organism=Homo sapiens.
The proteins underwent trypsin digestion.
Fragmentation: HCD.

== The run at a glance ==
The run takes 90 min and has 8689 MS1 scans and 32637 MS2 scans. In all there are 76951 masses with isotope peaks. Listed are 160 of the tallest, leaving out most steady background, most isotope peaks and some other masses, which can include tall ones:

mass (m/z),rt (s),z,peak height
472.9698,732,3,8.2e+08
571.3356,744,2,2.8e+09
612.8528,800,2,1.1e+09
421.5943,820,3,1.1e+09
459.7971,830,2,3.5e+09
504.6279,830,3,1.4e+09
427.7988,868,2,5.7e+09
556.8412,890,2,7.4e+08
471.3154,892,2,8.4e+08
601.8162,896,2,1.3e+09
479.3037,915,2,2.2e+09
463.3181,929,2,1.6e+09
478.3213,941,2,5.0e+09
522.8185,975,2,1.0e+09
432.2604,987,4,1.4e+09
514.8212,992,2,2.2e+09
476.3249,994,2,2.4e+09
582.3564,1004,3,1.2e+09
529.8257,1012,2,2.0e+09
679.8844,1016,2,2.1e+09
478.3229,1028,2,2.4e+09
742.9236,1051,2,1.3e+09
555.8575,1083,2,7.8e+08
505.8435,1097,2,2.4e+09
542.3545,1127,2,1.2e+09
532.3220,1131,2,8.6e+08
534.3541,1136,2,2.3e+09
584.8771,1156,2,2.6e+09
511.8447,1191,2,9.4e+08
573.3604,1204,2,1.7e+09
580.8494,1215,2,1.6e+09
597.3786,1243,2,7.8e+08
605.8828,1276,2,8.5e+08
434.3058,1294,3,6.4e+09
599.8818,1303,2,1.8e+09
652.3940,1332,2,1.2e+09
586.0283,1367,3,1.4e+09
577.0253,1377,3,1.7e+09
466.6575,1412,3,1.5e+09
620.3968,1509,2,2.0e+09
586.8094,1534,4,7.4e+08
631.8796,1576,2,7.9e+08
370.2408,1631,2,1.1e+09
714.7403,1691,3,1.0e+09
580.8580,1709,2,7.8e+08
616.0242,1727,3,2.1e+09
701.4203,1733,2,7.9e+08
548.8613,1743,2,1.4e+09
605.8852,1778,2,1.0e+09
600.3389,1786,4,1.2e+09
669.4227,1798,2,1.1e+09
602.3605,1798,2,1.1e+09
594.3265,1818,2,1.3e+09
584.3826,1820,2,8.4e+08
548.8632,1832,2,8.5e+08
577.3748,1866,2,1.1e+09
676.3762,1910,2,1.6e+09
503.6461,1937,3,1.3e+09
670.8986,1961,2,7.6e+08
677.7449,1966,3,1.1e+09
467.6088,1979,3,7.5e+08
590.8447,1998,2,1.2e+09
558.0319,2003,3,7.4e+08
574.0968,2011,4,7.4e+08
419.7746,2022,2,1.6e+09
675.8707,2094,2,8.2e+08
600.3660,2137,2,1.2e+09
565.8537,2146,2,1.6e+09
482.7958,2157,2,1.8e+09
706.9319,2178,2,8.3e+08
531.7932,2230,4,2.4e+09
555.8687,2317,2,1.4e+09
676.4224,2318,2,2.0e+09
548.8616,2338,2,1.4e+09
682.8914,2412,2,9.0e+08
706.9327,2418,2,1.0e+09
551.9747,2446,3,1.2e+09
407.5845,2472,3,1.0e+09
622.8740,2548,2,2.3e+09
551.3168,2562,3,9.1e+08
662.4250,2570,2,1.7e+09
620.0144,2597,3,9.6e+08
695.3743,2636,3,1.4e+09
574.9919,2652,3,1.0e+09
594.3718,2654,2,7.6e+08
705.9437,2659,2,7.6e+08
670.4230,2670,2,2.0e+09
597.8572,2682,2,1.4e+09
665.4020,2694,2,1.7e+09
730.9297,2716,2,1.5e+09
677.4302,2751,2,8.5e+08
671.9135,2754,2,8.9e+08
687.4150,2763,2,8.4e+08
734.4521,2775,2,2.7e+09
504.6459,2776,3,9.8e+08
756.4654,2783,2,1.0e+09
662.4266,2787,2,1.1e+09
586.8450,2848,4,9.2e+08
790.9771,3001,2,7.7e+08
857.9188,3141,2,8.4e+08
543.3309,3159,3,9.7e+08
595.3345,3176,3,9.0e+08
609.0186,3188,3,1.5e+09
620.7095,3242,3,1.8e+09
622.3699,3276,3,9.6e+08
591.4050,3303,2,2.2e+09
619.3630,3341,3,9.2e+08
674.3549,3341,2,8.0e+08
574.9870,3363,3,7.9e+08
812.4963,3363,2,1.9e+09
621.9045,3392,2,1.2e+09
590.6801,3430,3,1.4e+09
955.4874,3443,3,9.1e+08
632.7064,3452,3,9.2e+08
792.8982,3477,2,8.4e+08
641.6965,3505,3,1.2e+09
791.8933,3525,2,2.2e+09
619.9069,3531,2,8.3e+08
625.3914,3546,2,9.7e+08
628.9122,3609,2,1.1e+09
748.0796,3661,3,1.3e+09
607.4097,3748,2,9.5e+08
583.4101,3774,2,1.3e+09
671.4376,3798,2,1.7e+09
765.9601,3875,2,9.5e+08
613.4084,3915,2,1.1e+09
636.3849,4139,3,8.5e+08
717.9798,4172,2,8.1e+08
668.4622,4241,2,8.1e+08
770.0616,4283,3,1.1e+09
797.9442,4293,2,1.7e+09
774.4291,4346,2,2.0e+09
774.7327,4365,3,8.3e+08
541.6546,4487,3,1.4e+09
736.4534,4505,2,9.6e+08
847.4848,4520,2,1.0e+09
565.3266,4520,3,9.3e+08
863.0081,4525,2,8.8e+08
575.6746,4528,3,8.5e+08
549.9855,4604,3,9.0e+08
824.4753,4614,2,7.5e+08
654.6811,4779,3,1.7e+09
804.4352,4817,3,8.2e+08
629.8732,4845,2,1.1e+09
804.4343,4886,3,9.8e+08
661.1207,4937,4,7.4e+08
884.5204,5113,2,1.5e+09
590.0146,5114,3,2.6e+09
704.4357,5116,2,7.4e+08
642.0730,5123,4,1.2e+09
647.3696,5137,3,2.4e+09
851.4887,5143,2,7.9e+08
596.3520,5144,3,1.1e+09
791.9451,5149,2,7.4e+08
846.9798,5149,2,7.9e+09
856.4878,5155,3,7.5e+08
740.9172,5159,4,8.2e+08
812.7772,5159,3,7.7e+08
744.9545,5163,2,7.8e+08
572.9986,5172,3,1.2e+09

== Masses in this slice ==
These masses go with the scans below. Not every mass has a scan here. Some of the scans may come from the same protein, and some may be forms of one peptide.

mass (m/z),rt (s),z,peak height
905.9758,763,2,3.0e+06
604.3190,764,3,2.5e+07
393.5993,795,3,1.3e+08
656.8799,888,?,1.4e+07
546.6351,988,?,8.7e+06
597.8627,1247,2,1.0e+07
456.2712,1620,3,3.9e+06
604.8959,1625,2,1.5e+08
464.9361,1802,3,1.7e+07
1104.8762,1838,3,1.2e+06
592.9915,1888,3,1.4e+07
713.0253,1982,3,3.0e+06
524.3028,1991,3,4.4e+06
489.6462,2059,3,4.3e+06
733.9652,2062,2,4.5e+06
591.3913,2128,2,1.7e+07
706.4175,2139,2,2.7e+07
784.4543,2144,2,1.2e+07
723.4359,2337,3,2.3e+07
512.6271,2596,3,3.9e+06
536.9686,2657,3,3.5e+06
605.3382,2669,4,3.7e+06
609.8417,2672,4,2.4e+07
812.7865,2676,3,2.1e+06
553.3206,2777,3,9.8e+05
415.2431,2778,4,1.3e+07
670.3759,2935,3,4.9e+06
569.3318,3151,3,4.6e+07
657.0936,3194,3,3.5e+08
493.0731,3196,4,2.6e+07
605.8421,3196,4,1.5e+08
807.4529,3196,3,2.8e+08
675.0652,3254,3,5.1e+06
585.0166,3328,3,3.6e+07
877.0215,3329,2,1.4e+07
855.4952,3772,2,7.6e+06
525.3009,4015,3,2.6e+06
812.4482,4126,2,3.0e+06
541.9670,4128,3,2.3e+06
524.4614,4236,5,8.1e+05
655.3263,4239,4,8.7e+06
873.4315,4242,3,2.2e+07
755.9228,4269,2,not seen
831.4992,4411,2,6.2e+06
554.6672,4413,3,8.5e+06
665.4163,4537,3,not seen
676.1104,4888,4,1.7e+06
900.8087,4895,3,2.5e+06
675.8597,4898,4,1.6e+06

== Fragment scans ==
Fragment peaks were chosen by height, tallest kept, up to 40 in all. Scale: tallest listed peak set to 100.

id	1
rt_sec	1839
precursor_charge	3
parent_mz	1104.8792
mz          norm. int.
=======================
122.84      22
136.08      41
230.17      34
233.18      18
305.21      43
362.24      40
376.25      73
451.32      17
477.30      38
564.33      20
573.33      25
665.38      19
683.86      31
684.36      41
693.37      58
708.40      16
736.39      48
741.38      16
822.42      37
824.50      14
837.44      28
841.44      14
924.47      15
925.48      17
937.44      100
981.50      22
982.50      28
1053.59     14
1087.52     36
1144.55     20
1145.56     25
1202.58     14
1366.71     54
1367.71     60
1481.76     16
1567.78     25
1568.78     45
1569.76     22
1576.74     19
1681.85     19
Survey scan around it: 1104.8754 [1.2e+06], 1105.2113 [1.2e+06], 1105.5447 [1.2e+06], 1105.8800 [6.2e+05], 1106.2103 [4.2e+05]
Match: (+304.21)-GPNYTSGYGTNSELSNPSETESERK(+304.21) - probable
From: RNA-binding protein FXR1 (FXR1, P51114)
Assigned peaks: 451.32 y1; 1053.59 y6; 1366.71 y9; 683.86 y9 2+; 1567.78 y11; 362.24 b1; 573.33 b3; 736.39 b4; 837.44 b5; 924.47 b6; 981.50 b7; 1144.55 b8; 708.40 a4; 136.08 immonium Y; 305.21 intact tag; 684.36 y9 2+ iso1; 925.48 b6 iso1; 1145.56 b8 iso1; 1367.71 y9 iso1; 1568.78 y11 iso1

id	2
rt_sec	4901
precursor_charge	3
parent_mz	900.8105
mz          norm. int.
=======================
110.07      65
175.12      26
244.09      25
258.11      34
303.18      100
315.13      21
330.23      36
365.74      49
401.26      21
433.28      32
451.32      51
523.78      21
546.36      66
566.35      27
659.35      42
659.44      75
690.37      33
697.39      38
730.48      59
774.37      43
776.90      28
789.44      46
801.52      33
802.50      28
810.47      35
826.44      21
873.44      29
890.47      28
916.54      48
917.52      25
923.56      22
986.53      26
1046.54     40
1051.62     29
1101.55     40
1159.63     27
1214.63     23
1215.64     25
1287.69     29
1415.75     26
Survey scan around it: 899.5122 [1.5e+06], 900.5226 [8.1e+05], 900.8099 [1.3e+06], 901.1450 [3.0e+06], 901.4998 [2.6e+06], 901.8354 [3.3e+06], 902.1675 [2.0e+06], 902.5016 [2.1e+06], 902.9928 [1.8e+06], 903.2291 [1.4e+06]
Match: (+304.21)-QILAADAGADAGQLDLVDQIDQR - confident
From: Zinc finger and BTB domain-containing protein 7A (ZBTB7A, O95365)
Assigned peaks: 175.12 y1; 303.18 y2; 659.35 y5; 774.37 y6; 873.44 y7; 986.53 y8; 1101.55 y9; 1214.63 y10; 433.28 b1; 546.36 b2; 659.44 b3; 730.48 b4; 801.52 b5; 916.54 b6; 244.09 DQ internal; 258.11 AAD internal; 315.13 ADAG internal; 1215.64 y10 iso1

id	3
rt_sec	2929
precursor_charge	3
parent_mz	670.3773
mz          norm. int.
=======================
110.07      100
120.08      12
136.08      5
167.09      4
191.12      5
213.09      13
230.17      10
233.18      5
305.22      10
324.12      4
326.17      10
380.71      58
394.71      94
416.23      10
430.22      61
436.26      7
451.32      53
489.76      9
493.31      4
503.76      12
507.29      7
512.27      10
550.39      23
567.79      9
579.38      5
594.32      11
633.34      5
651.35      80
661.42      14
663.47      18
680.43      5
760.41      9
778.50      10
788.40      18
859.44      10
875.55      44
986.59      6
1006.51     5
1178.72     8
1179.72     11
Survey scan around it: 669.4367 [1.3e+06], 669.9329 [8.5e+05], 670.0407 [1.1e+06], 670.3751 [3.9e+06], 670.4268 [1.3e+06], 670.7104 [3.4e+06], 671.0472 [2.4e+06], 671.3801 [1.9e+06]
Match: (+304.21)-MASGHAFQPDLVK(+304.21) - confident
From: Acetoacetyl-CoA synthetase (AACS, Q86V21)
Assigned peaks: 451.32 y1; 550.39 y2; 663.47 y3; 778.50 y4; 875.55 y5; 436.26 b1; 507.29 b2; 594.32 b3; 651.35 b4; 788.40 b5; 394.71 b5 2+; 859.44 b6; 430.22 b6 2+; 1006.51 b7; 503.76 b7 2+; 567.79 b8 2+; 986.59 y6-NH3; 493.31 y6-H2O 2+; 633.34 b4-H2O; 760.41 a5; 213.09 PD internal; 326.17 PDL internal; 110.07 immonium H; 120.08 immonium F; 305.22 intact tag

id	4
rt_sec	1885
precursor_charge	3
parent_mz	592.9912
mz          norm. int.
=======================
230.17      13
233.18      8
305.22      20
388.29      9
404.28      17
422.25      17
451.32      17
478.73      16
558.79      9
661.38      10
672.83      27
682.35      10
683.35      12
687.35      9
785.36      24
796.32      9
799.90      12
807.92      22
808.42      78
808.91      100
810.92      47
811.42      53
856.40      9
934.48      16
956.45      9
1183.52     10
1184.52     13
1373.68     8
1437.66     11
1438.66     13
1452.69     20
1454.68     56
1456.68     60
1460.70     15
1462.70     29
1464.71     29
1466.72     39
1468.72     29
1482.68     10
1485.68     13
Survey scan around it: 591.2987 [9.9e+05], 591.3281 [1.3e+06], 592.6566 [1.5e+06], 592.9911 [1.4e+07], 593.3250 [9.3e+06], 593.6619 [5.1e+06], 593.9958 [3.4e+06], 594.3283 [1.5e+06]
Match: unassigned

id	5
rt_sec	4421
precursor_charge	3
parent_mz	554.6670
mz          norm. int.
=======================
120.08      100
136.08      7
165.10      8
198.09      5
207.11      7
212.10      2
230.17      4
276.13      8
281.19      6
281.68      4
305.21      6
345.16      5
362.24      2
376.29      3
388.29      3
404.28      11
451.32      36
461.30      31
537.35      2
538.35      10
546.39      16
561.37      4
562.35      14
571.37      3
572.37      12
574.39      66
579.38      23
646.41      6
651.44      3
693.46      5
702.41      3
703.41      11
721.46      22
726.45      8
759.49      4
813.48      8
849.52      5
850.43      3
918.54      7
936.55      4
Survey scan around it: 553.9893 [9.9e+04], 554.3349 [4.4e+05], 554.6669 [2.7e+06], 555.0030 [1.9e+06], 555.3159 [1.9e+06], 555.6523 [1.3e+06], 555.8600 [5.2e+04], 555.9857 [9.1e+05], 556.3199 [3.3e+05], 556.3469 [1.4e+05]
Match: (+304.21)-VGIFQSFQK(+304.21) - confident
From: Probable ATP-dependent RNA helicase DDX28 (DDX28, Q9NUL7)
Assigned peaks: 451.32 y1; 579.38 y2; 726.45 y3; 813.48 y4; 404.28 b1; 461.30 b2; 574.39 b3; 721.46 b4; 849.52 b5; 936.55 b6; 561.37 y2-H2O; 562.35 y2-NH3; 281.68 y2-NH3 2+; 918.54 b6-H2O; 376.29 a1; 546.39 a3; 693.46 a4; 276.13 FQ internal; 120.08 immonium F; 305.21 intact tag

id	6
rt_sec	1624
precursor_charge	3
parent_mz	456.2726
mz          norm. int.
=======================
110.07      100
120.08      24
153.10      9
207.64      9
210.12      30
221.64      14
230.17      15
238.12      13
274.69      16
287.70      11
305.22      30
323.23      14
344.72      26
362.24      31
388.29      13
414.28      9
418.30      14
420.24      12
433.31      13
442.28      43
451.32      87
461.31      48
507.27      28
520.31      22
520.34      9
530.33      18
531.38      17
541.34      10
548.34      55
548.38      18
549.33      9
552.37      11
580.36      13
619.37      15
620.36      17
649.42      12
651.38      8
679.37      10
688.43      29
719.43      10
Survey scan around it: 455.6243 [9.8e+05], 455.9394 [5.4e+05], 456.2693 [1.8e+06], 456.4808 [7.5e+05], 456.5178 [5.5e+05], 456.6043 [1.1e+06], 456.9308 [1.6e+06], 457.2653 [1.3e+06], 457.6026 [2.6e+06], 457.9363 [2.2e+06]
Match: (+304.21)-GVSMGT(-18.01)PK(+304.21) - likely
From: Cation-independent mannose-6-phosphate receptor (IGF2R, P11717), if the peptide is right
Assigned peaks: 451.32 y1; 548.38 y2; 274.69 y2 2+; 688.43 y4; 344.72 y4 2+; 362.24 b1; 461.31 b2; 548.34 b3; 679.37 b4; 530.33 b3-H2O; 433.31 a2; 520.34 a3; 651.38 a4; 238.12 GT(-18.01)P internal; 305.22 intact tag

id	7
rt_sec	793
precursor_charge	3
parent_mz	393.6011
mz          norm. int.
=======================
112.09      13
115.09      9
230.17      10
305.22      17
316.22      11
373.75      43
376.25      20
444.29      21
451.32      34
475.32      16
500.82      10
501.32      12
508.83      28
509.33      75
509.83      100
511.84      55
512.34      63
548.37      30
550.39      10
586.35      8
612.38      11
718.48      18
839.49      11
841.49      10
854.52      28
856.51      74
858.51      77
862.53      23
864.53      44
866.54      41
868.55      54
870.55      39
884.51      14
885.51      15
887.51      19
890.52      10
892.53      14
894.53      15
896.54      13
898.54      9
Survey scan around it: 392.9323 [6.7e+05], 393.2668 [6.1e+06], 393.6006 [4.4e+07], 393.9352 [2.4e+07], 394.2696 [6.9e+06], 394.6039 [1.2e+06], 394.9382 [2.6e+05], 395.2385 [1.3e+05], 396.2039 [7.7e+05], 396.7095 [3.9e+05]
Match: no confident match

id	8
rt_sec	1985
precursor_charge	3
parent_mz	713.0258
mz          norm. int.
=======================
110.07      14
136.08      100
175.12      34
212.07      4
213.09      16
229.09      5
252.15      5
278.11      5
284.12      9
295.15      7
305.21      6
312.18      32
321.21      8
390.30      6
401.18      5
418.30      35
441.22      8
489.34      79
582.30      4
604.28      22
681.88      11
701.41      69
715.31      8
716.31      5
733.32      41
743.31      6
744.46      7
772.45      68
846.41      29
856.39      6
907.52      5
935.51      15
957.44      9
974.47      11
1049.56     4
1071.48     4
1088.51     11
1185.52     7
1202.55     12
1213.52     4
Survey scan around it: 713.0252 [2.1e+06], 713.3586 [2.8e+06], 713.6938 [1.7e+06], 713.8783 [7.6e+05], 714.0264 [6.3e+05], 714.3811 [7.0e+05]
Match: (+304.21)-LAPDAYNNQIEYEHR - confident
From: Methylcytosine dioxygenase TET2 (TET2, Q6N021)
Assigned peaks: 175.12 y1; 312.18 y2; 441.22 y3; 604.28 y4; 733.32 y5; 846.41 y6; 974.47 y7; 1088.51 y8; 1202.55 y9; 418.30 b1; 489.34 b2; 701.41 b4; 772.45 b5; 935.51 b6; 1049.56 b7; 295.15 y2-NH3; 715.31 y5-H2O; 716.31 y5-NH3; 957.44 y7-NH3; 1071.48 y8-NH3; 1185.52 y9-NH3; 390.30 a1; 744.46 a5; 907.52 a6; 213.09 PD internal; 229.09 NN internal; 278.11 YN internal; 284.12 APD internal; 110.07 immonium H; 136.08 immonium Y; 305.21 intact tag

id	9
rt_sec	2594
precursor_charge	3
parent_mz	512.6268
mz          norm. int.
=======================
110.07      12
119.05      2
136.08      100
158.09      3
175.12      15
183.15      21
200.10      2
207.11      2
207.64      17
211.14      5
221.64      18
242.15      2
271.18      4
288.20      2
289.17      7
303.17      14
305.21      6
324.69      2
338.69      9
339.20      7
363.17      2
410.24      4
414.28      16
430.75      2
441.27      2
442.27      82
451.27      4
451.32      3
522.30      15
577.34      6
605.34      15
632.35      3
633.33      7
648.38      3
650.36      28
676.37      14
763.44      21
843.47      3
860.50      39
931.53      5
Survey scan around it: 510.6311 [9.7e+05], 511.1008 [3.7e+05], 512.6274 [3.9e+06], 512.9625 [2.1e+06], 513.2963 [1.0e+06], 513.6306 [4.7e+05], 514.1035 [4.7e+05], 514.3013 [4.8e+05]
Match: (+304.21)-HYAPLQAYLR - confident
From: E1A-binding protein p400 (EP400, Q96L91)
Assigned peaks: 175.12 y1; 288.20 y2; 451.27 y3; 522.30 y4; 650.36 y5; 763.44 y6; 860.50 y7; 430.75 y7 2+; 931.53 y8; 442.27 b1; 221.64 b1 2+; 605.34 b2; 303.17 b2 2+; 676.37 b3; 338.69 b3 2+; 158.09 y1-NH3; 271.18 y2-NH3; 633.33 y5-NH3; 843.47 y7-NH3; 414.28 a1; 577.34 a2; 648.38 a3; 183.15 PL-CO internal; 200.10 QA internal; 211.14 PL internal; 242.15 LQ internal; 339.20 PLQ internal; 363.17 QAY internal; 410.24 APLQ internal; 110.07 immonium H; 136.08 immonium Y; 305.21 intact tag

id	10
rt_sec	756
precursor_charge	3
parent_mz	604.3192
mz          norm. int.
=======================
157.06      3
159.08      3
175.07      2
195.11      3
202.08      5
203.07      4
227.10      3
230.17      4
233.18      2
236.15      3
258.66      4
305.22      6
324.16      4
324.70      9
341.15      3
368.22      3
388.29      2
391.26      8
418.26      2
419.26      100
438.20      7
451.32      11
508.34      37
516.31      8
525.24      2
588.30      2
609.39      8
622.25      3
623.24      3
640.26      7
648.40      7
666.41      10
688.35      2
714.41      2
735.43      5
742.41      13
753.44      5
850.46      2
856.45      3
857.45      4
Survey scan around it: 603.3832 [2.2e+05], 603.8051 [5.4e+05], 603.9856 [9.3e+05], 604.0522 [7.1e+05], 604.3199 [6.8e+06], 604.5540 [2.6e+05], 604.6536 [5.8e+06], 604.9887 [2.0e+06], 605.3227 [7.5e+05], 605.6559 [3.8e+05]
Match: (+304.21)-NPPENSDSGTGK(+304.21) - confident
From: Eukaryotic translation initiation factor 5 (EIF5, P55010)
Assigned peaks: 451.32 y1; 508.34 y2; 609.39 y3; 666.41 y4; 753.44 y5; 419.26 b1; 516.31 b2; 742.41 b4; 856.45 b5; 648.40 y4-H2O; 324.70 y4-H2O 2+; 735.43 y5-H2O; 368.22 y5-H2O 2+; 850.46 y6-H2O; 391.26 a1; 714.41 a4; 159.08 GT internal; 175.07 SD-CO internal; 195.11 PP internal; 202.08 NS internal; 203.07 SD internal; 227.10 PE internal; 324.16 PPE internal; 341.15 PEN internal; 438.20 PPEN internal; 640.26 PPENSD internal; 305.22 intact tag

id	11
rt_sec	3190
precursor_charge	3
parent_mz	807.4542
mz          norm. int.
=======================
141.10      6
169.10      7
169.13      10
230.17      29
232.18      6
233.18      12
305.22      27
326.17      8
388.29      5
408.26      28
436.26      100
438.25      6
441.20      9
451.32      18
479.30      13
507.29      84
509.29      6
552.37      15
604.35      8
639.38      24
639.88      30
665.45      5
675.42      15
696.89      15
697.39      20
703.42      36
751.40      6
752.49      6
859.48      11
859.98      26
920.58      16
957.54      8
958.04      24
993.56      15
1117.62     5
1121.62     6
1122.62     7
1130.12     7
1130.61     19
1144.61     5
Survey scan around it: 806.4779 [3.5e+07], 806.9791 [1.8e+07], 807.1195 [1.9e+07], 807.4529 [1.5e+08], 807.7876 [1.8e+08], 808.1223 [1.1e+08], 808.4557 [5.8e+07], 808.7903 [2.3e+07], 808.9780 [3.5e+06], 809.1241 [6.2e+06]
Match: (+304.21)-MAPVPLDDSNRPASLTK(+304.21) - confident
From: Bcl-2-associated transcription factor 1 (BCLAF1, Q9NYF8)
Assigned peaks: 451.32 y1; 552.37 y2; 665.45 y3; 752.49 y4; 920.58 y6; 639.38 y9 2+; 696.89 y10 2+; 859.48 y13 2+; 957.54 y15 2+; 436.26 b1; 507.29 b2; 604.35 b3; 703.42 b4; 408.26 a1; 479.30 a2; 675.42 a4; 141.10 AP-CO internal; 169.10 AP internal; 326.17 PLD internal; 441.20 PLDD internal; 305.22 intact tag; 639.88 y9 2+ iso1; 697.39 y10 2+ iso1

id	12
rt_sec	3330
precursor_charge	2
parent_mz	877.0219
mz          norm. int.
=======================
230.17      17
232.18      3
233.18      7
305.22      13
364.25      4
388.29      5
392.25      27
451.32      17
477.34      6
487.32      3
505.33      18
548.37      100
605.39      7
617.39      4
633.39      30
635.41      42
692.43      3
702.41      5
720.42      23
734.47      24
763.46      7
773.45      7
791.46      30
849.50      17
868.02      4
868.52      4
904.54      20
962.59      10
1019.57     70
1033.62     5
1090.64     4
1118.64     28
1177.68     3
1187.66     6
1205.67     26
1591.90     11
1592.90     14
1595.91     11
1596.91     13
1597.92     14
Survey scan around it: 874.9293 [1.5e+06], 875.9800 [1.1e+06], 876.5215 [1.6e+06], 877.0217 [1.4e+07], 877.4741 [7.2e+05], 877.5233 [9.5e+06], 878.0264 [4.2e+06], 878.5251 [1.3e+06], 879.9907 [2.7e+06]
Match: (+304.21)-SLQSALDVSPK(+304.21) - confident
From: Serine/threonine-protein kinase VRK3 (VRK3, Q8IV63)
Assigned peaks: 451.32 y1; 548.37 y2; 635.41 y3; 734.47 y4; 849.50 y5; 962.59 y6; 1033.62 y7; 392.25 b1; 505.33 b2; 633.39 b3; 720.42 b4; 791.46 b5; 904.54 b6; 1019.57 b7; 1118.64 b8; 1205.67 b9; 617.39 y3-H2O; 487.32 b2-H2O; 702.41 b4-H2O; 773.45 b5-H2O; 1187.66 b9-H2O; 364.25 a1; 477.34 a2; 605.39 a3; 692.43 a4; 763.46 a5; 1090.64 a8; 1177.68 a9; 868.02 parent-H2O 2+; 305.22 intact tag; 868.52 parent-H2O 2+ iso1

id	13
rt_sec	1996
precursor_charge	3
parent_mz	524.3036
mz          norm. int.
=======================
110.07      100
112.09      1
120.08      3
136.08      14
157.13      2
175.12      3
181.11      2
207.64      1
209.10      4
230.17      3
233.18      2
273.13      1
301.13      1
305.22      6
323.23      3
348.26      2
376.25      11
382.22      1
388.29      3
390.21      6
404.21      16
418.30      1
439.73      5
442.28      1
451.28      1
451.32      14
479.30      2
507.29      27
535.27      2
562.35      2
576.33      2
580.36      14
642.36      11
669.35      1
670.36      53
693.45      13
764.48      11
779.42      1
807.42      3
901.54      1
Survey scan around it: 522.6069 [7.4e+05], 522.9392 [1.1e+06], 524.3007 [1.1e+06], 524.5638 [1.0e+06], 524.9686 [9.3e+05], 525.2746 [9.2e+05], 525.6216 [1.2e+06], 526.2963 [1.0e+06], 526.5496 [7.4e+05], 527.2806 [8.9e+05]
Match: (+304.21)-AMYHALEK(+304.21) - confident
From: DNA (cytosine-5)-methyltransferase 3B (DNMT3B, Q9UBC3)
Assigned peaks: 451.32 y1; 580.36 y2; 693.45 y3; 764.48 y4; 901.54 y5; 451.28 y5 2+; 376.25 b1; 507.29 b2; 670.36 b3; 807.42 b4; 404.21 b4 2+; 439.73 b5 2+; 562.35 y2-H2O; 348.26 a1; 479.30 a2; 642.36 a3; 779.42 a4; 181.11 HA-CO internal; 209.10 HA internal; 273.13 YH-CO internal; 301.13 YH internal; 110.07 immonium H; 136.08 immonium Y; 305.22 intact tag

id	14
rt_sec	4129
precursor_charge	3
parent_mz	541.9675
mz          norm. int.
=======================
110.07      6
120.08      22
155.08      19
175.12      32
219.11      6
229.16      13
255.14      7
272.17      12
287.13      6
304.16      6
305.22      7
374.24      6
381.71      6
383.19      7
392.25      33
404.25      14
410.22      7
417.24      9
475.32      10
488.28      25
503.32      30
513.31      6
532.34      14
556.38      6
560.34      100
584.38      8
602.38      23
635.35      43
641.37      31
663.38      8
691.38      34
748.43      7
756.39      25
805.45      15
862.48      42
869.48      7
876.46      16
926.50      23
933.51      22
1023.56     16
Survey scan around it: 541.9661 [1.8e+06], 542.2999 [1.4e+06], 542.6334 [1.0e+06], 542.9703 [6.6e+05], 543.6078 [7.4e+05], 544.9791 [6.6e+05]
Match: (+304.21)-SPAMAGGLFAIER - confident
From: N-acetylgalactosaminyltransferase 7 (GALNT7, Q86SF2)
Assigned peaks: 175.12 y1; 304.16 y2; 417.24 y3; 488.28 y4; 635.35 y5; 748.43 y6; 805.45 y7; 862.48 y8; 933.51 y9; 392.25 b1; 560.34 b3; 691.38 b4; 876.46 b7; 287.13 y2-NH3; 532.34 a3; 663.38 a4; 219.11 FA internal; 120.08 immonium F; 305.22 intact tag

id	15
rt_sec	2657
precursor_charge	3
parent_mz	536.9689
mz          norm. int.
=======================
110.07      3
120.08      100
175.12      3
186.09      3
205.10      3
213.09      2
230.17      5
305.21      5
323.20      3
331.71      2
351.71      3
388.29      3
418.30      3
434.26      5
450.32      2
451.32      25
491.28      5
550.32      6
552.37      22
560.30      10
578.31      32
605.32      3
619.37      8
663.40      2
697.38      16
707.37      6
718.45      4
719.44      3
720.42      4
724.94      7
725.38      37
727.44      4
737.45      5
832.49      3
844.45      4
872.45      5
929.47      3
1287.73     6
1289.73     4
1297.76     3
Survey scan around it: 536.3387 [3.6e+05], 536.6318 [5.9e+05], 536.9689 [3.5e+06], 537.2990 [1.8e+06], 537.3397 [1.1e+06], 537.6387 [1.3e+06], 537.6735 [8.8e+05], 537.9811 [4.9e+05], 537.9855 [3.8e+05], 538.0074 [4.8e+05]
Match: (+304.21)-EGSFFGQTK(+304.21) - confident
From: Methylcytosine dioxygenase TET2 (TET2, Q6N021)
Assigned peaks: 451.32 y1; 552.37 y2; 737.45 y4; 434.26 b1; 491.28 b2; 578.31 b3; 725.38 b4; 872.45 b5; 929.47 b6; 663.40 y3-NH3; 331.71 y3-H2O 2+; 719.44 y4-H2O; 720.42 y4-NH3; 560.30 b3-H2O; 707.37 b4-H2O; 550.32 a3; 697.38 a4; 844.45 a5; 186.09 GQ internal; 205.10 FG internal; 120.08 immonium F; 305.21 intact tag

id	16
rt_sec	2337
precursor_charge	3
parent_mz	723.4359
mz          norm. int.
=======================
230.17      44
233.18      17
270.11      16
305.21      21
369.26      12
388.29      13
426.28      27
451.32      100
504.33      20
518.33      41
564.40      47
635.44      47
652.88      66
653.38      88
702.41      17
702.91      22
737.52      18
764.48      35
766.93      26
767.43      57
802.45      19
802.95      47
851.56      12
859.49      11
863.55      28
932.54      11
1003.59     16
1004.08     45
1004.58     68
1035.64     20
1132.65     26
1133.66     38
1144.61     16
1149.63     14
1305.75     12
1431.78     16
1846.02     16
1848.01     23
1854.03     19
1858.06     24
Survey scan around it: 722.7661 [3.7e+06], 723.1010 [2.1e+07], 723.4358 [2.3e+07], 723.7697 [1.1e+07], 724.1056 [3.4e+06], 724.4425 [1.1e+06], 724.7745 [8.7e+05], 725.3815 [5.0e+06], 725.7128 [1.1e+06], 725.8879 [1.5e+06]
Match: (+304.21)-K(+304.21)GGPSPGDVEAIK(+304.21) with an M+1 precursor - probable
From: U2 small nuclear ribonucleoprotein A' (SNRPA1, P09661)
Assigned peaks: 451.32 y1; 564.40 y2; 635.44 y3; 764.48 y4; 863.55 y5; 1132.65 y8; 737.52 b1; 369.26 b1 2+; 851.56 b3; 426.28 b3 2+; 1035.64 b5; 518.33 b5 2+; 652.88 b8 2+; 702.41 b9 2+; 766.93 b10 2+; 802.45 b11 2+; 270.11 PGD internal; 305.21 intact tag; 653.38 b8 2+ iso1; 702.91 b9 2+ iso1; 767.43 b10 2+ iso1; 802.95 b11 2+ iso1; 1133.66 y8 iso1

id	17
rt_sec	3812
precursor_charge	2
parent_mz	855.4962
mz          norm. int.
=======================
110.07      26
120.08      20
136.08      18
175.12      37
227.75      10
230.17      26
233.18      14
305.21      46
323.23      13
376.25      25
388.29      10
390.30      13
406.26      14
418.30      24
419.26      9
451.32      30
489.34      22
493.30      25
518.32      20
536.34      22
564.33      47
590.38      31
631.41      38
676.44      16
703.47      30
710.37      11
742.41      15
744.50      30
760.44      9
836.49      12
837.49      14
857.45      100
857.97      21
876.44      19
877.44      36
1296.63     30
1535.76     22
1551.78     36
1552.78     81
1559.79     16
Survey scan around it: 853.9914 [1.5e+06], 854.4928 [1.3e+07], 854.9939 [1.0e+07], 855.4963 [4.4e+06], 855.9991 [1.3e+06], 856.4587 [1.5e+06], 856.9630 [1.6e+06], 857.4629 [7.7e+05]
Match: unassigned

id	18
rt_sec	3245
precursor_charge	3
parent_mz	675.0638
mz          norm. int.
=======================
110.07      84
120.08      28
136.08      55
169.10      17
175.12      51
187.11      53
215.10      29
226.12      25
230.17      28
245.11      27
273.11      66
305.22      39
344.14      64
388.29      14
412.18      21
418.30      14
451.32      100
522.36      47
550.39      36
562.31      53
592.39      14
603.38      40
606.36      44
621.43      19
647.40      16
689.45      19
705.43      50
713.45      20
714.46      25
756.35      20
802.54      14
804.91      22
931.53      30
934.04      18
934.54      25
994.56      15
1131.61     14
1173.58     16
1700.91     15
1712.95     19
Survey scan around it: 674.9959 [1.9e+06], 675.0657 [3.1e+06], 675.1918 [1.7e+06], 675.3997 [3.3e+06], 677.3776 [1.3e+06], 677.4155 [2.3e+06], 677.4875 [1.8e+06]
Match: (+304.21)-LK(+304.21)GYLISGSSYAR - probable
From: Cullin-associated NEDD8-dissociated protein 1 (CAND1, Q86VP6)
Assigned peaks: 175.12 y1; 1173.58 y11; 418.30 b1; 592.39 b5 2+; 136.08 immonium Y; 305.22 intact tag

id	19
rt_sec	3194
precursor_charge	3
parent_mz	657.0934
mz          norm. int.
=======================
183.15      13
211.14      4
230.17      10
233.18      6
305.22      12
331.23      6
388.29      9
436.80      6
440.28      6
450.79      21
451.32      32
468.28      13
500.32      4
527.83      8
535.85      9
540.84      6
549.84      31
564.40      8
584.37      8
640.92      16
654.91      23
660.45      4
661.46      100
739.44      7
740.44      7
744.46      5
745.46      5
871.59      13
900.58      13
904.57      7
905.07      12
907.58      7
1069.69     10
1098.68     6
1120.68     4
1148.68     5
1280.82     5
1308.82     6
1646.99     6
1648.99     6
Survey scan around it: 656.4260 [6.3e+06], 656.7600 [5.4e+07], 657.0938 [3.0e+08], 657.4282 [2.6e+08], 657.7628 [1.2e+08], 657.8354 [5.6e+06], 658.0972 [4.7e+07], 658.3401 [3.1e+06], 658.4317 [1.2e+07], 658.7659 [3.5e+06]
Match: (+304.21)-YK(+304.21)PTPIPIK(+304.21) - confident
From: Desmoglein-2 (DSG2, Q14126)
Assigned peaks: 451.32 y1; 564.40 y2; 661.46 y3; 331.23 y3 2+; 871.59 y5; 1069.69 y7; 468.28 b1; 900.58 b2; 450.79 b2 2+; 1098.68 b4; 549.84 b4 2+; 1308.82 b6; 654.91 b6 2+; 540.84 b4-H2O 2+; 440.28 a1; 1280.82 a6; 183.15 PI-CO internal; 211.14 PI internal; 305.22 intact tag

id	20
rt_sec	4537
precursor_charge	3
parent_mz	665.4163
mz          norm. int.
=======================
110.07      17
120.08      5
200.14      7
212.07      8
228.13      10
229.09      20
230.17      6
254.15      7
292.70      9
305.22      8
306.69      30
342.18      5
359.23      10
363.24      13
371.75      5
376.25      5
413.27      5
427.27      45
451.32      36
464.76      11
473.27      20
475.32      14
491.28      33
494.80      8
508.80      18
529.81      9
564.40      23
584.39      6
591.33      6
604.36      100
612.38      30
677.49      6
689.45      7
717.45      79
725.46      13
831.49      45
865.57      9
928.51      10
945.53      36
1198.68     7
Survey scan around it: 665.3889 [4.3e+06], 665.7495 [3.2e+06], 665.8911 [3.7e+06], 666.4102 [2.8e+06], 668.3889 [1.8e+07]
Match: (+304.21)-IGHIQYLSTIIK(+304.21) - confident
From: Neurobeachin-like protein 1 (NBEAL1, Q6ZS30)
Assigned peaks: 451.32 y1; 564.40 y2; 677.49 y3; 865.57 y5; 475.32 b2; 612.38 b3; 306.69 b3 2+; 725.46 b4; 363.24 b4 2+; 427.27 b5 2+; 508.80 b6 2+; 584.39 a3; 110.07 immonium H; 305.22 intact tag

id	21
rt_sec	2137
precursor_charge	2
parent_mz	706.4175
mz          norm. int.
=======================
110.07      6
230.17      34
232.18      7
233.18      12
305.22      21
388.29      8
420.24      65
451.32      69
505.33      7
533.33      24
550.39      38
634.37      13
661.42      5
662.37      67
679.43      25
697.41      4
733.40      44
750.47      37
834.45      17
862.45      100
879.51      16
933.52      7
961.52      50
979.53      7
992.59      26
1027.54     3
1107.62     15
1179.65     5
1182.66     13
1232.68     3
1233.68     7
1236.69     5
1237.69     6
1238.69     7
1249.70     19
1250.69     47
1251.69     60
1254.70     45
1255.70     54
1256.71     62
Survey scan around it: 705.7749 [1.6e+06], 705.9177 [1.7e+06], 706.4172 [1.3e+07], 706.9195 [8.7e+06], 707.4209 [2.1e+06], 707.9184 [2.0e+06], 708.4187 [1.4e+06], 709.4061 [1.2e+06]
Match: (+304.21)-DLEAEVK(+304.21) - confident
From: R3H domain-containing protein 1 (R3HDM1, Q15032)
Assigned peaks: 451.32 y1; 550.39 y2; 679.43 y3; 750.47 y4; 879.51 y5; 992.59 y6; 420.24 b1; 533.33 b2; 662.37 b3; 733.40 b4; 862.45 b5; 961.52 b6; 661.42 y3-H2O; 505.33 a2; 634.37 a3; 834.45 a5; 933.52 a6; 697.41 parent-H2O 2+; 305.22 intact tag

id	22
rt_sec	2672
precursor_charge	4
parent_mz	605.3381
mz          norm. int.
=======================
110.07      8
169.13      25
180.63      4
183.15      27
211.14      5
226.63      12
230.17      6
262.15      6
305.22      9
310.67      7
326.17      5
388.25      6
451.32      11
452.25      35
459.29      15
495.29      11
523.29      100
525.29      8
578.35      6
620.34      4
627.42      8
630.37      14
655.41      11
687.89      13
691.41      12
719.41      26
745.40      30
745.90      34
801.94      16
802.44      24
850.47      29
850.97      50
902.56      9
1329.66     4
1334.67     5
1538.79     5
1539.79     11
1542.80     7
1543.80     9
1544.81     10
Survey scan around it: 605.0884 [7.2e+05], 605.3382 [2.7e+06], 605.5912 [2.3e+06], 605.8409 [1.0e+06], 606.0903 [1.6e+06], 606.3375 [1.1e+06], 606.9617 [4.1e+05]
Match: (+304.21)-M(+15.99)APVPLDDSNRPASLT(-18.01)K(+304.21) - possible / (+304.21)-M(+15.99)APVPLDDSNRPAS(-18.01)LTK(+304.21) - unlikely
These differ only in where the modification sits.
From: Bcl-2-associated transcription factor 1 (BCLAF1, Q9NYF8), if the peptide is right
Assigned peaks for the leading candidate: 451.32 y1; 902.56 y6; 630.37 y9 2+; 687.89 y10 2+; 745.40 y11 2+; 801.94 y12 2+; 850.47 y13 2+; 452.25 b1; 523.29 b2; 620.34 b3; 719.41 b4; 578.35 y8-NH3 2+; 459.29 b2-CH4SO; 655.41 b4-CH4SO; 495.29 a2; 691.41 a4; 183.15 PL-CO internal; 211.14 PL internal; 326.17 PLD internal; 305.22 intact tag; 745.90 y11 2+ iso1; 802.44 y12 2+ iso1; 850.97 y13 2+ iso1

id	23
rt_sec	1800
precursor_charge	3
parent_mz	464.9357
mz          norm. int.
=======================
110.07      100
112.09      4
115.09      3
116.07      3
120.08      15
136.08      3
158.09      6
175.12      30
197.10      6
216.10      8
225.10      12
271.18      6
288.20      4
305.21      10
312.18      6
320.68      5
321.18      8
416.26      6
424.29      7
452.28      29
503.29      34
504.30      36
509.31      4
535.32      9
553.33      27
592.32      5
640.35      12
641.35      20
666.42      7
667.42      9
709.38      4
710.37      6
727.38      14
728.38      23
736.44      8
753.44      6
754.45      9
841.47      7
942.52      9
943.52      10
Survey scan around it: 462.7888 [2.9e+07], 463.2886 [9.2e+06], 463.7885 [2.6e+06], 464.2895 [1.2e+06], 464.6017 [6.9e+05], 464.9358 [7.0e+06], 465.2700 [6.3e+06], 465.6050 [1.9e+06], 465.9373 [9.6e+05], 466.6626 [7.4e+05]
Match: (+304.21)-FTLSHSQLR - confident
From: E1A-binding protein p400 (EP400, Q96L91)
Assigned peaks: 175.12 y1; 288.20 y2; 416.26 y3; 503.29 y4; 640.35 y5; 320.68 y5 2+; 727.38 y6; 452.28 b1; 553.33 b2; 666.42 b3; 753.44 b4; 158.09 y1-NH3; 271.18 y2-NH3; 709.38 y6-H2O; 535.32 b2-H2O; 424.29 a1; 197.10 SH-CO internal; 216.10 SQ internal; 225.10 SH internal; 110.07 immonium H; 112.09 immonium R-NH3; 120.08 immonium F; 305.21 intact tag

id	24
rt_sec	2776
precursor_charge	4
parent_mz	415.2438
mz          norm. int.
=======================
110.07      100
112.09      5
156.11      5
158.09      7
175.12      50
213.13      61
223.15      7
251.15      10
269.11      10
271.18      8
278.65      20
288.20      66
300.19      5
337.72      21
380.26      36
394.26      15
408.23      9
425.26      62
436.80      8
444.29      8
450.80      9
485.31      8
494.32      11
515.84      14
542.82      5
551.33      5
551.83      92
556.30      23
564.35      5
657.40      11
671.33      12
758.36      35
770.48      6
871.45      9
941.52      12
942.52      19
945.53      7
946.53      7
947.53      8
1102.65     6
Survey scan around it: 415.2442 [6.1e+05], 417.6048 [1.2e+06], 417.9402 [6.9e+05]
Match: (+304.21)-RVNILSDMHLR - confident
From: RNA-binding protein FXR1 (FXR1, P51114)
Assigned peaks: 175.12 y1; 288.20 y2; 425.26 y3; 213.13 y3 2+; 556.30 y4; 278.65 y4 2+; 671.33 y5; 758.36 y6; 871.45 y7; 337.72 b3 2+; 394.26 b4 2+; 450.80 b5 2+; 494.32 b6 2+; 1102.65 b7; 551.83 b7 2+; 158.09 y1-NH3; 271.18 y2-NH3; 408.23 y3-NH3; 657.40 b3-NH3; 770.48 b4-NH3; 485.31 b6-H2O 2+; 542.82 b7-H2O 2+; 223.15 HL-CO internal; 251.15 HL internal; 269.11 MH internal; 110.07 immonium H; 112.09 immonium R-NH3

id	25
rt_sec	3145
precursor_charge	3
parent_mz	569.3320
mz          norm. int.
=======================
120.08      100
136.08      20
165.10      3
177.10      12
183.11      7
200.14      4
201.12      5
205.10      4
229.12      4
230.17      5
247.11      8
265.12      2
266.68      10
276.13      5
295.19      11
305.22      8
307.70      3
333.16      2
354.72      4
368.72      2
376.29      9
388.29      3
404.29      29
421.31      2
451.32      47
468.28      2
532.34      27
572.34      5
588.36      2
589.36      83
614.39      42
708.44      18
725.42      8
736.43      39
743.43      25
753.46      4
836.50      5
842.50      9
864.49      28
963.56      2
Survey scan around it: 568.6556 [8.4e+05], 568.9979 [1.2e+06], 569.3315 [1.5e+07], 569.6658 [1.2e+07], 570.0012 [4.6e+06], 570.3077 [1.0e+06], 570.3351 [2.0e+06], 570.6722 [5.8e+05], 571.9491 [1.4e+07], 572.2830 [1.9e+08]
Match: (+304.21)-VQGFQVEYK(+304.21) - confident
From: Double-stranded RNA-binding protein Staufen homolog 1 (STAU1, O95793)
Assigned peaks: 451.32 y1; 614.39 y2; 307.70 y2 2+; 743.43 y3; 842.50 y4; 404.29 b1; 532.34 b2; 589.36 b3; 736.43 b4; 864.49 b5; 963.56 b6; 725.42 y3-H2O; 572.34 b3-NH3; 376.29 a1; 708.44 a4; 836.50 a5; 177.10 GF-CO internal; 201.12 VE-CO internal; 205.10 GF internal; 229.12 VE internal; 276.13 FQ internal; 333.16 QGF internal; 120.08 immonium F; 136.08 immonium Y; 305.22 intact tag

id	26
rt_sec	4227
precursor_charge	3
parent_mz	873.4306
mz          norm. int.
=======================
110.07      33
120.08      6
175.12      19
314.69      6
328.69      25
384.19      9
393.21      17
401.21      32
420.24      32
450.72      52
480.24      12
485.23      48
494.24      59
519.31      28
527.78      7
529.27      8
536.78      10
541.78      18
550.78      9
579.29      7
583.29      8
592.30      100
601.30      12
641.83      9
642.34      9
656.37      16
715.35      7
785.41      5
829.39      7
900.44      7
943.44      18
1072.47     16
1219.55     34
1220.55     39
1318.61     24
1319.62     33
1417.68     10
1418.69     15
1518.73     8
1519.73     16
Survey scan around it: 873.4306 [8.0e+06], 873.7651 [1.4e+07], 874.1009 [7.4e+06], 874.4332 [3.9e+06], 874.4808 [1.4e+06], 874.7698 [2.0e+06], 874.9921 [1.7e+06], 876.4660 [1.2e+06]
Match: (+304.21)-DVHEDSLTVVFENNWQPER - confident
From: RNA-binding protein FXR1 (FXR1, P51114)
Assigned peaks: 175.12 y1; 401.21 y3; 529.27 y4; 715.35 y5; 829.39 y6; 943.44 y7; 1072.47 y8; 1219.55 y9; 1318.61 y10; 1417.68 y11; 1518.73 y12; 420.24 b1; 519.31 b2; 656.37 b3; 328.69 b3 2+; 785.41 b4; 393.21 b4 2+; 900.44 b5; 450.72 b5 2+; 494.24 b6 2+; 550.78 b7 2+; 601.30 b8 2+; 384.19 y3-NH3; 485.23 b6-H2O 2+; 541.78 b7-H2O 2+; 592.30 b8-H2O 2+; 641.83 b9-H2O 2+; 110.07 immonium H; 120.08 immonium F; 642.34 b9-H2O 2+ iso1; 1220.55 y9 iso1; 1319.62 y10 iso1; 1418.69 y11 iso1

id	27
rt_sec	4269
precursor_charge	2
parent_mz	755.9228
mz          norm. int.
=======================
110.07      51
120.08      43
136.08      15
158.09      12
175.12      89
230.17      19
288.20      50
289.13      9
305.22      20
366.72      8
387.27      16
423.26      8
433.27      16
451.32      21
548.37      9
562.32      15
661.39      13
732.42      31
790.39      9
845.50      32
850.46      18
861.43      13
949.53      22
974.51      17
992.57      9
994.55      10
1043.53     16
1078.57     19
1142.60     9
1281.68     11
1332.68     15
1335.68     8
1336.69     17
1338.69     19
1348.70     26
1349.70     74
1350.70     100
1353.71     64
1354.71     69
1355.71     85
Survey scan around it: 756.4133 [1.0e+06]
Match: (+304.21)-QEVALFAAAMR - confident
From: Acetoacetyl-CoA synthetase (AACS, Q86V21)
Assigned peaks: 175.12 y1; 850.46 y8; 949.53 y9; 1078.57 y10; 433.27 b1; 562.32 b2; 661.39 b3; 732.42 b4; 845.50 b5; 992.57 b6; 158.09 y1-NH3; 289.13 y2-NH3; 120.08 immonium F; 305.22 intact tag

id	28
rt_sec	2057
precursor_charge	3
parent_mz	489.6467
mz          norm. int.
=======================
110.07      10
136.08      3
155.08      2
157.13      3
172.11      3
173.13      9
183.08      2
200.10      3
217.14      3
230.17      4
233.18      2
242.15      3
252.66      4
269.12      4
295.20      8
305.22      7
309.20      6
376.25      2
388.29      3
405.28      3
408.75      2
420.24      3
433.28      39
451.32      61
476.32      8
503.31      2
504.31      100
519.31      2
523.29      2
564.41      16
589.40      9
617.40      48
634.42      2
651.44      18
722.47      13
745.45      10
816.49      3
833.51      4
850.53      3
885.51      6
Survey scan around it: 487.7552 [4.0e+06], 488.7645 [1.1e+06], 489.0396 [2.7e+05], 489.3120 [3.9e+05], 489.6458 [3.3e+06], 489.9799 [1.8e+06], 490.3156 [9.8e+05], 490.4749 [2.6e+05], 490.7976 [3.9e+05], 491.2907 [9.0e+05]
Match: (+304.21)-QAIQASIK(+304.21) - confident
From: N-acetylgalactosaminyltransferase 7 (GALNT7, Q86SF2)
Assigned peaks: 451.32 y1; 564.41 y2; 651.44 y3; 722.47 y4; 850.53 y5; 433.28 b1; 504.31 b2; 617.40 b3; 745.45 b4; 816.49 b5; 833.51 y5-NH3; 885.51 b6-H2O; 405.28 a1; 476.32 a2; 589.40 a3; 172.11 QA-CO internal; 200.10 QA internal; 242.15 IQ internal; 305.22 intact tag

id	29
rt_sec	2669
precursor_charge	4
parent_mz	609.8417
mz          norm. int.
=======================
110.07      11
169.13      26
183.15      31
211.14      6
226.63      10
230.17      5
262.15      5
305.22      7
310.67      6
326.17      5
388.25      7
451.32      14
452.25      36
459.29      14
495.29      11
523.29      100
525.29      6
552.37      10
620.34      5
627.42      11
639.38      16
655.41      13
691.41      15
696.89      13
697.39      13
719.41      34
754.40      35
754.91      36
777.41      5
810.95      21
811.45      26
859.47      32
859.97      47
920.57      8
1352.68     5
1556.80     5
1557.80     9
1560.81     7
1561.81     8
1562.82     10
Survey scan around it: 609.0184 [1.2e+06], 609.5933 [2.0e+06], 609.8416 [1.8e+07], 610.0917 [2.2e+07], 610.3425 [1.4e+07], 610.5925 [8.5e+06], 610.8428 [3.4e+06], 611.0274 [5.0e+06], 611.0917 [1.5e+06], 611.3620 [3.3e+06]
Relative to scan 11, the neutral mass is about 16.00 Da heavier. Shared peaks include that scan's y1, y2, y6, y9 2+, y10 2+ and y13 2+. Shifted by that mass: scan 11's b1 to 452.25, b2 to 523.29, b3 to 620.34, b4 to 719.41.
Match: (+304.21)-M(+15.99)APVPLDDSNRPASLTK(+304.21) - confident
From: Bcl-2-associated transcription factor 1 (BCLAF1, Q9NYF8)
Assigned peaks: 451.32 y1; 552.37 y2; 920.57 y6; 639.38 y9 2+; 696.89 y10 2+; 754.40 y11 2+; 810.95 y12 2+; 859.47 y13 2+; 452.25 b1; 523.29 b2; 620.34 b3; 719.41 b4; 459.29 b2-CH4SO; 655.41 b4-CH4SO; 495.29 a2; 691.41 a4; 183.15 PL-CO internal; 211.14 PL internal; 326.17 PLD internal; 305.22 intact tag; 697.39 y10 2+ iso1; 754.91 y11 2+ iso1; 811.45 y12 2+ iso1; 859.97 y13 2+ iso1

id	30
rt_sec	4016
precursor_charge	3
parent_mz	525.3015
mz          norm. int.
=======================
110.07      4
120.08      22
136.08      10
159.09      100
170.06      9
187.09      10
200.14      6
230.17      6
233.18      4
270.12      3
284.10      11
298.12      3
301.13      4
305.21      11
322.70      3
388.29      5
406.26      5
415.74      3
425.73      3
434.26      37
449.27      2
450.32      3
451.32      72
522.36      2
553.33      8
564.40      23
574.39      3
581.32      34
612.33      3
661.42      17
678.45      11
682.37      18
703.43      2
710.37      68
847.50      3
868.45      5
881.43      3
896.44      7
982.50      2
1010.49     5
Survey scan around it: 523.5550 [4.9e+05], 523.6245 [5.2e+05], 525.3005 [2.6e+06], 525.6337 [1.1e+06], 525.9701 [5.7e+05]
Match: (+304.21)-EFEWNLK(+304.21) - confident
From: YTH domain-containing family protein 1 (YTHDF1, Q9BYJ9)
Assigned peaks: 451.32 y1; 564.40 y2; 678.45 y3; 434.26 b1; 581.32 b2; 710.37 b3; 896.44 b4; 1010.49 b5; 661.42 y3-NH3; 847.50 y4-NH3; 406.26 a1; 553.33 a2; 682.37 a3; 868.45 a4; 982.50 a5; 301.13 WN internal; 120.08 immonium F; 159.09 immonium W; 305.21 intact tag

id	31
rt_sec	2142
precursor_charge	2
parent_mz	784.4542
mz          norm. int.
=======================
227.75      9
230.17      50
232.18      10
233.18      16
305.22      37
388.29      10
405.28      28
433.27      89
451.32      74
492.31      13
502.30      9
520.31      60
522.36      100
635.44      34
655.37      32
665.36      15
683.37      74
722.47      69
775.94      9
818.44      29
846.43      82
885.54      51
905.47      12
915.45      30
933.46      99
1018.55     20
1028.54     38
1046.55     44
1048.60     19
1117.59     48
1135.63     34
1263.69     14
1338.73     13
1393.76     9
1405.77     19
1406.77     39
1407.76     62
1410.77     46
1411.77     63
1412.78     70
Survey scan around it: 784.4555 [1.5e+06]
Match: (+304.21)-QSYYSIAK(+304.21) - confident
From: Cullin-associated NEDD8-dissociated protein 1 (CAND1, Q86VP6)
Assigned peaks: 451.32 y1; 522.36 y2; 635.44 y3; 722.47 y4; 885.54 y5; 1048.60 y6; 1135.63 y7; 433.27 b1; 520.31 b2; 683.37 b3; 846.43 b4; 933.46 b5; 1046.55 b6; 1117.59 b7; 502.30 b2-H2O; 665.36 b3-H2O; 915.45 b5-H2O; 1028.54 b6-H2O; 405.28 a1; 492.31 a2; 655.37 a3; 818.44 a4; 905.47 a5; 1018.55 a6; 775.94 parent-NH3 2+; 305.22 intact tag

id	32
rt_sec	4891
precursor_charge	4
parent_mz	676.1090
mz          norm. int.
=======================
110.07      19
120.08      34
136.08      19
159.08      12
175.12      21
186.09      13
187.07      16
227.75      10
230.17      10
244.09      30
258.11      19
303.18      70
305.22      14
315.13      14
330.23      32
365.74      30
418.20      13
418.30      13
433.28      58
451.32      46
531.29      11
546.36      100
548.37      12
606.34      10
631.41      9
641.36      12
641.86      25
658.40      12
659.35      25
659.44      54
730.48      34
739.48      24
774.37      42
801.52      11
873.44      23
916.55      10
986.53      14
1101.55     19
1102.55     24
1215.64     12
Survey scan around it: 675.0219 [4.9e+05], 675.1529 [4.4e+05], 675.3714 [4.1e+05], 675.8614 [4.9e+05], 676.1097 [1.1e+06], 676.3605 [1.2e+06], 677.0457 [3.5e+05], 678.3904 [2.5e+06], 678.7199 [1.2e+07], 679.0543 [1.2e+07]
Match: (+304.21)-QILAADAGADAGQLDLVDQIDQR with an M+1 precursor - confident
From: Zinc finger and BTB domain-containing protein 7A (ZBTB7A, O95365)
Assigned peaks: 175.12 y1; 303.18 y2; 418.20 y3; 531.29 y4; 659.35 y5; 774.37 y6; 873.44 y7; 986.53 y8; 1101.55 y9; 433.28 b1; 546.36 b2; 659.44 b3; 730.48 b4; 801.52 b5; 916.55 b6; 159.08 AD-CO internal; 186.09 GQ internal; 187.07 AD internal; 244.09 DQ internal; 258.11 AAD internal; 315.13 ADAG internal; 305.22 intact tag; 1102.55 y9 iso1

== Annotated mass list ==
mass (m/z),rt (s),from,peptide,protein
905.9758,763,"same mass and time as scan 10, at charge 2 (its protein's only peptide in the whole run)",(+304.21)-NPPENSDSGTGK(+304.21),EIF5 (rests on one peptide)
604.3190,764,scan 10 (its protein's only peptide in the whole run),(+304.21)-NPPENSDSGTGK(+304.21),EIF5 (rests on one peptide)
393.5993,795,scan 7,unknown,-
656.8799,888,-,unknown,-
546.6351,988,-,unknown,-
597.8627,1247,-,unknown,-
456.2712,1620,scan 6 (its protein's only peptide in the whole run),(+304.21)-GVSMGT(-18.01)PK(+304.21) (uncertain),"IGF2R, if the peptide is right (rests on one peptide)"
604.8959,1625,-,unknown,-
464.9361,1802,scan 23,(+304.21)-FTLSHSQLR,EP400
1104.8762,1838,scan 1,(+304.21)-GPNYTSGYGTNSELSNPSETESERK(+304.21),FXR1
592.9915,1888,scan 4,unknown,-
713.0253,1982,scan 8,(+304.21)-LAPDAYNNQIEYEHR,TET2
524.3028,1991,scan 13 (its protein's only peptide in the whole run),(+304.21)-AMYHALEK(+304.21),DNMT3B (rests on one peptide)
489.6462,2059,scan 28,(+304.21)-QAIQASIK(+304.21),GALNT7
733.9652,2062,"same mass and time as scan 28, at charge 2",(+304.21)-QAIQASIK(+304.21),GALNT7
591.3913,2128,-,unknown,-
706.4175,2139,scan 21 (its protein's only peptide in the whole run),(+304.21)-DLEAEVK(+304.21),R3HDM1 (rests on one peptide)
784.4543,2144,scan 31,(+304.21)-QSYYSIAK(+304.21),CAND1
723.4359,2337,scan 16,(+304.21)-K(+304.21)GGPSPGDVEAIK(+304.21) with an M+1 precursor,SNRPA1
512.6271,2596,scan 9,(+304.21)-HYAPLQAYLR,EP400
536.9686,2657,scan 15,(+304.21)-EGSFFGQTK(+304.21),TET2
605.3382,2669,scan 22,(+304.21)-M(+15.99)APVPLDDSNRPASLT(-18.01)K(+304.21) (uncertain),"BCLAF1, if the peptide is right"
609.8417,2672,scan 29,(+304.21)-M(+15.99)APVPLDDSNRPASLTK(+304.21),BCLAF1
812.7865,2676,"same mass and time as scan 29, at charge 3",(+304.21)-M(+15.99)APVPLDDSNRPASLTK(+304.21),BCLAF1
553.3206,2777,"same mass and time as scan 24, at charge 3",(+304.21)-RVNILSDMHLR,FXR1
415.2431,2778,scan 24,(+304.21)-RVNILSDMHLR,FXR1
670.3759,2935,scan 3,(+304.21)-MASGHAFQPDLVK(+304.21),AACS
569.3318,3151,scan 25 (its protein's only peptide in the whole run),(+304.21)-VQGFQVEYK(+304.21),STAU1 (rests on one peptide)
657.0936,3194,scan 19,(+304.21)-YK(+304.21)PTPIPIK(+304.21),DSG2
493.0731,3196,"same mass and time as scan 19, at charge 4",(+304.21)-YK(+304.21)PTPIPIK(+304.21),DSG2
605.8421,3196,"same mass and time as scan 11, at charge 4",(+304.21)-MAPVPLDDSNRPASLTK(+304.21),BCLAF1
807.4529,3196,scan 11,(+304.21)-MAPVPLDDSNRPASLTK(+304.21),BCLAF1
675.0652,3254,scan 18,(+304.21)-LK(+304.21)GYLISGSSYAR,CAND1
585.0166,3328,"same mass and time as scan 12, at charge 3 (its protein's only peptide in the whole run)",(+304.21)-SLQSALDVSPK(+304.21),VRK3 (rests on one peptide)
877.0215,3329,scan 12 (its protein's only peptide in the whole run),(+304.21)-SLQSALDVSPK(+304.21),VRK3 (rests on one peptide)
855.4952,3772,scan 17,unknown,-
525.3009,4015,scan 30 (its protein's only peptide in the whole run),(+304.21)-EFEWNLK(+304.21),YTHDF1 (rests on one peptide)
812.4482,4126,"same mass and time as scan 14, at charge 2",(+304.21)-SPAMAGGLFAIER,GALNT7
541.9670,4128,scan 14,(+304.21)-SPAMAGGLFAIER,GALNT7
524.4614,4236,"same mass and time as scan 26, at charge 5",(+304.21)-DVHEDSLTVVFENNWQPER,FXR1
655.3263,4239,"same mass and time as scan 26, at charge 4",(+304.21)-DVHEDSLTVVFENNWQPER,FXR1
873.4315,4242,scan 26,(+304.21)-DVHEDSLTVVFENNWQPER,FXR1
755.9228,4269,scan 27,(+304.21)-QEVALFAAAMR,AACS
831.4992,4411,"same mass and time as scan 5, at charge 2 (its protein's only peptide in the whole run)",(+304.21)-VGIFQSFQK(+304.21),DDX28 (rests on one peptide)
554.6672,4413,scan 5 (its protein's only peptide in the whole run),(+304.21)-VGIFQSFQK(+304.21),DDX28 (rests on one peptide)
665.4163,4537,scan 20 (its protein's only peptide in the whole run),(+304.21)-IGHIQYLSTIIK(+304.21),NBEAL1 (rests on one peptide)
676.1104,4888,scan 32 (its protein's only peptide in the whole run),(+304.21)-QILAADAGADAGQLDLVDQIDQR with an M+1 precursor,ZBTB7A (rests on one peptide)
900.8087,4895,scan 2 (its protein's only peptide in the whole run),(+304.21)-QILAADAGADAGQLDLVDQIDQR,ZBTB7A (rests on one peptide)
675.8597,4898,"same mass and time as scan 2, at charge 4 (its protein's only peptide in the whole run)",(+304.21)-QILAADAGADAGQLDLVDQIDQR,ZBTB7A (rests on one peptide)

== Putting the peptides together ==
- Scans 1, 24 and 26: 3 peptides of RNA-binding protein FXR1 (FXR1, P51114). These scans cover residues 22-40, 180-190 and 392-416 of its 621 residues.
- Scans 3 and 27: 2 peptides of Acetoacetyl-CoA synthetase (AACS, Q86V21). These scans cover residues 136-146 and 589-601 of its 672 residues.
- Scans 8 and 15: 2 peptides of Methylcytosine dioxygenase TET2 (TET2, Q6N021). These scans cover residues 772-780 and 1340-1354 of its 2002 residues.
- Scans 9 and 23: 2 peptides of E1A-binding protein p400 (EP400, Q96L91). These scans cover residues 410-419 and 1635-1643 of its 3159 residues.
- Scans 14 and 28: 2 peptides of N-acetylgalactosaminyltransferase 7 (GALNT7, Q86SF2). These scans cover residues 164-171 and 384-396 of its 657 residues.
- Scans 18 and 31: 2 peptides of Cullin-associated NEDD8-dissociated protein 1 (CAND1, Q86VP6). These scans cover residues 794-801 and 970-982 of its 1230 residues.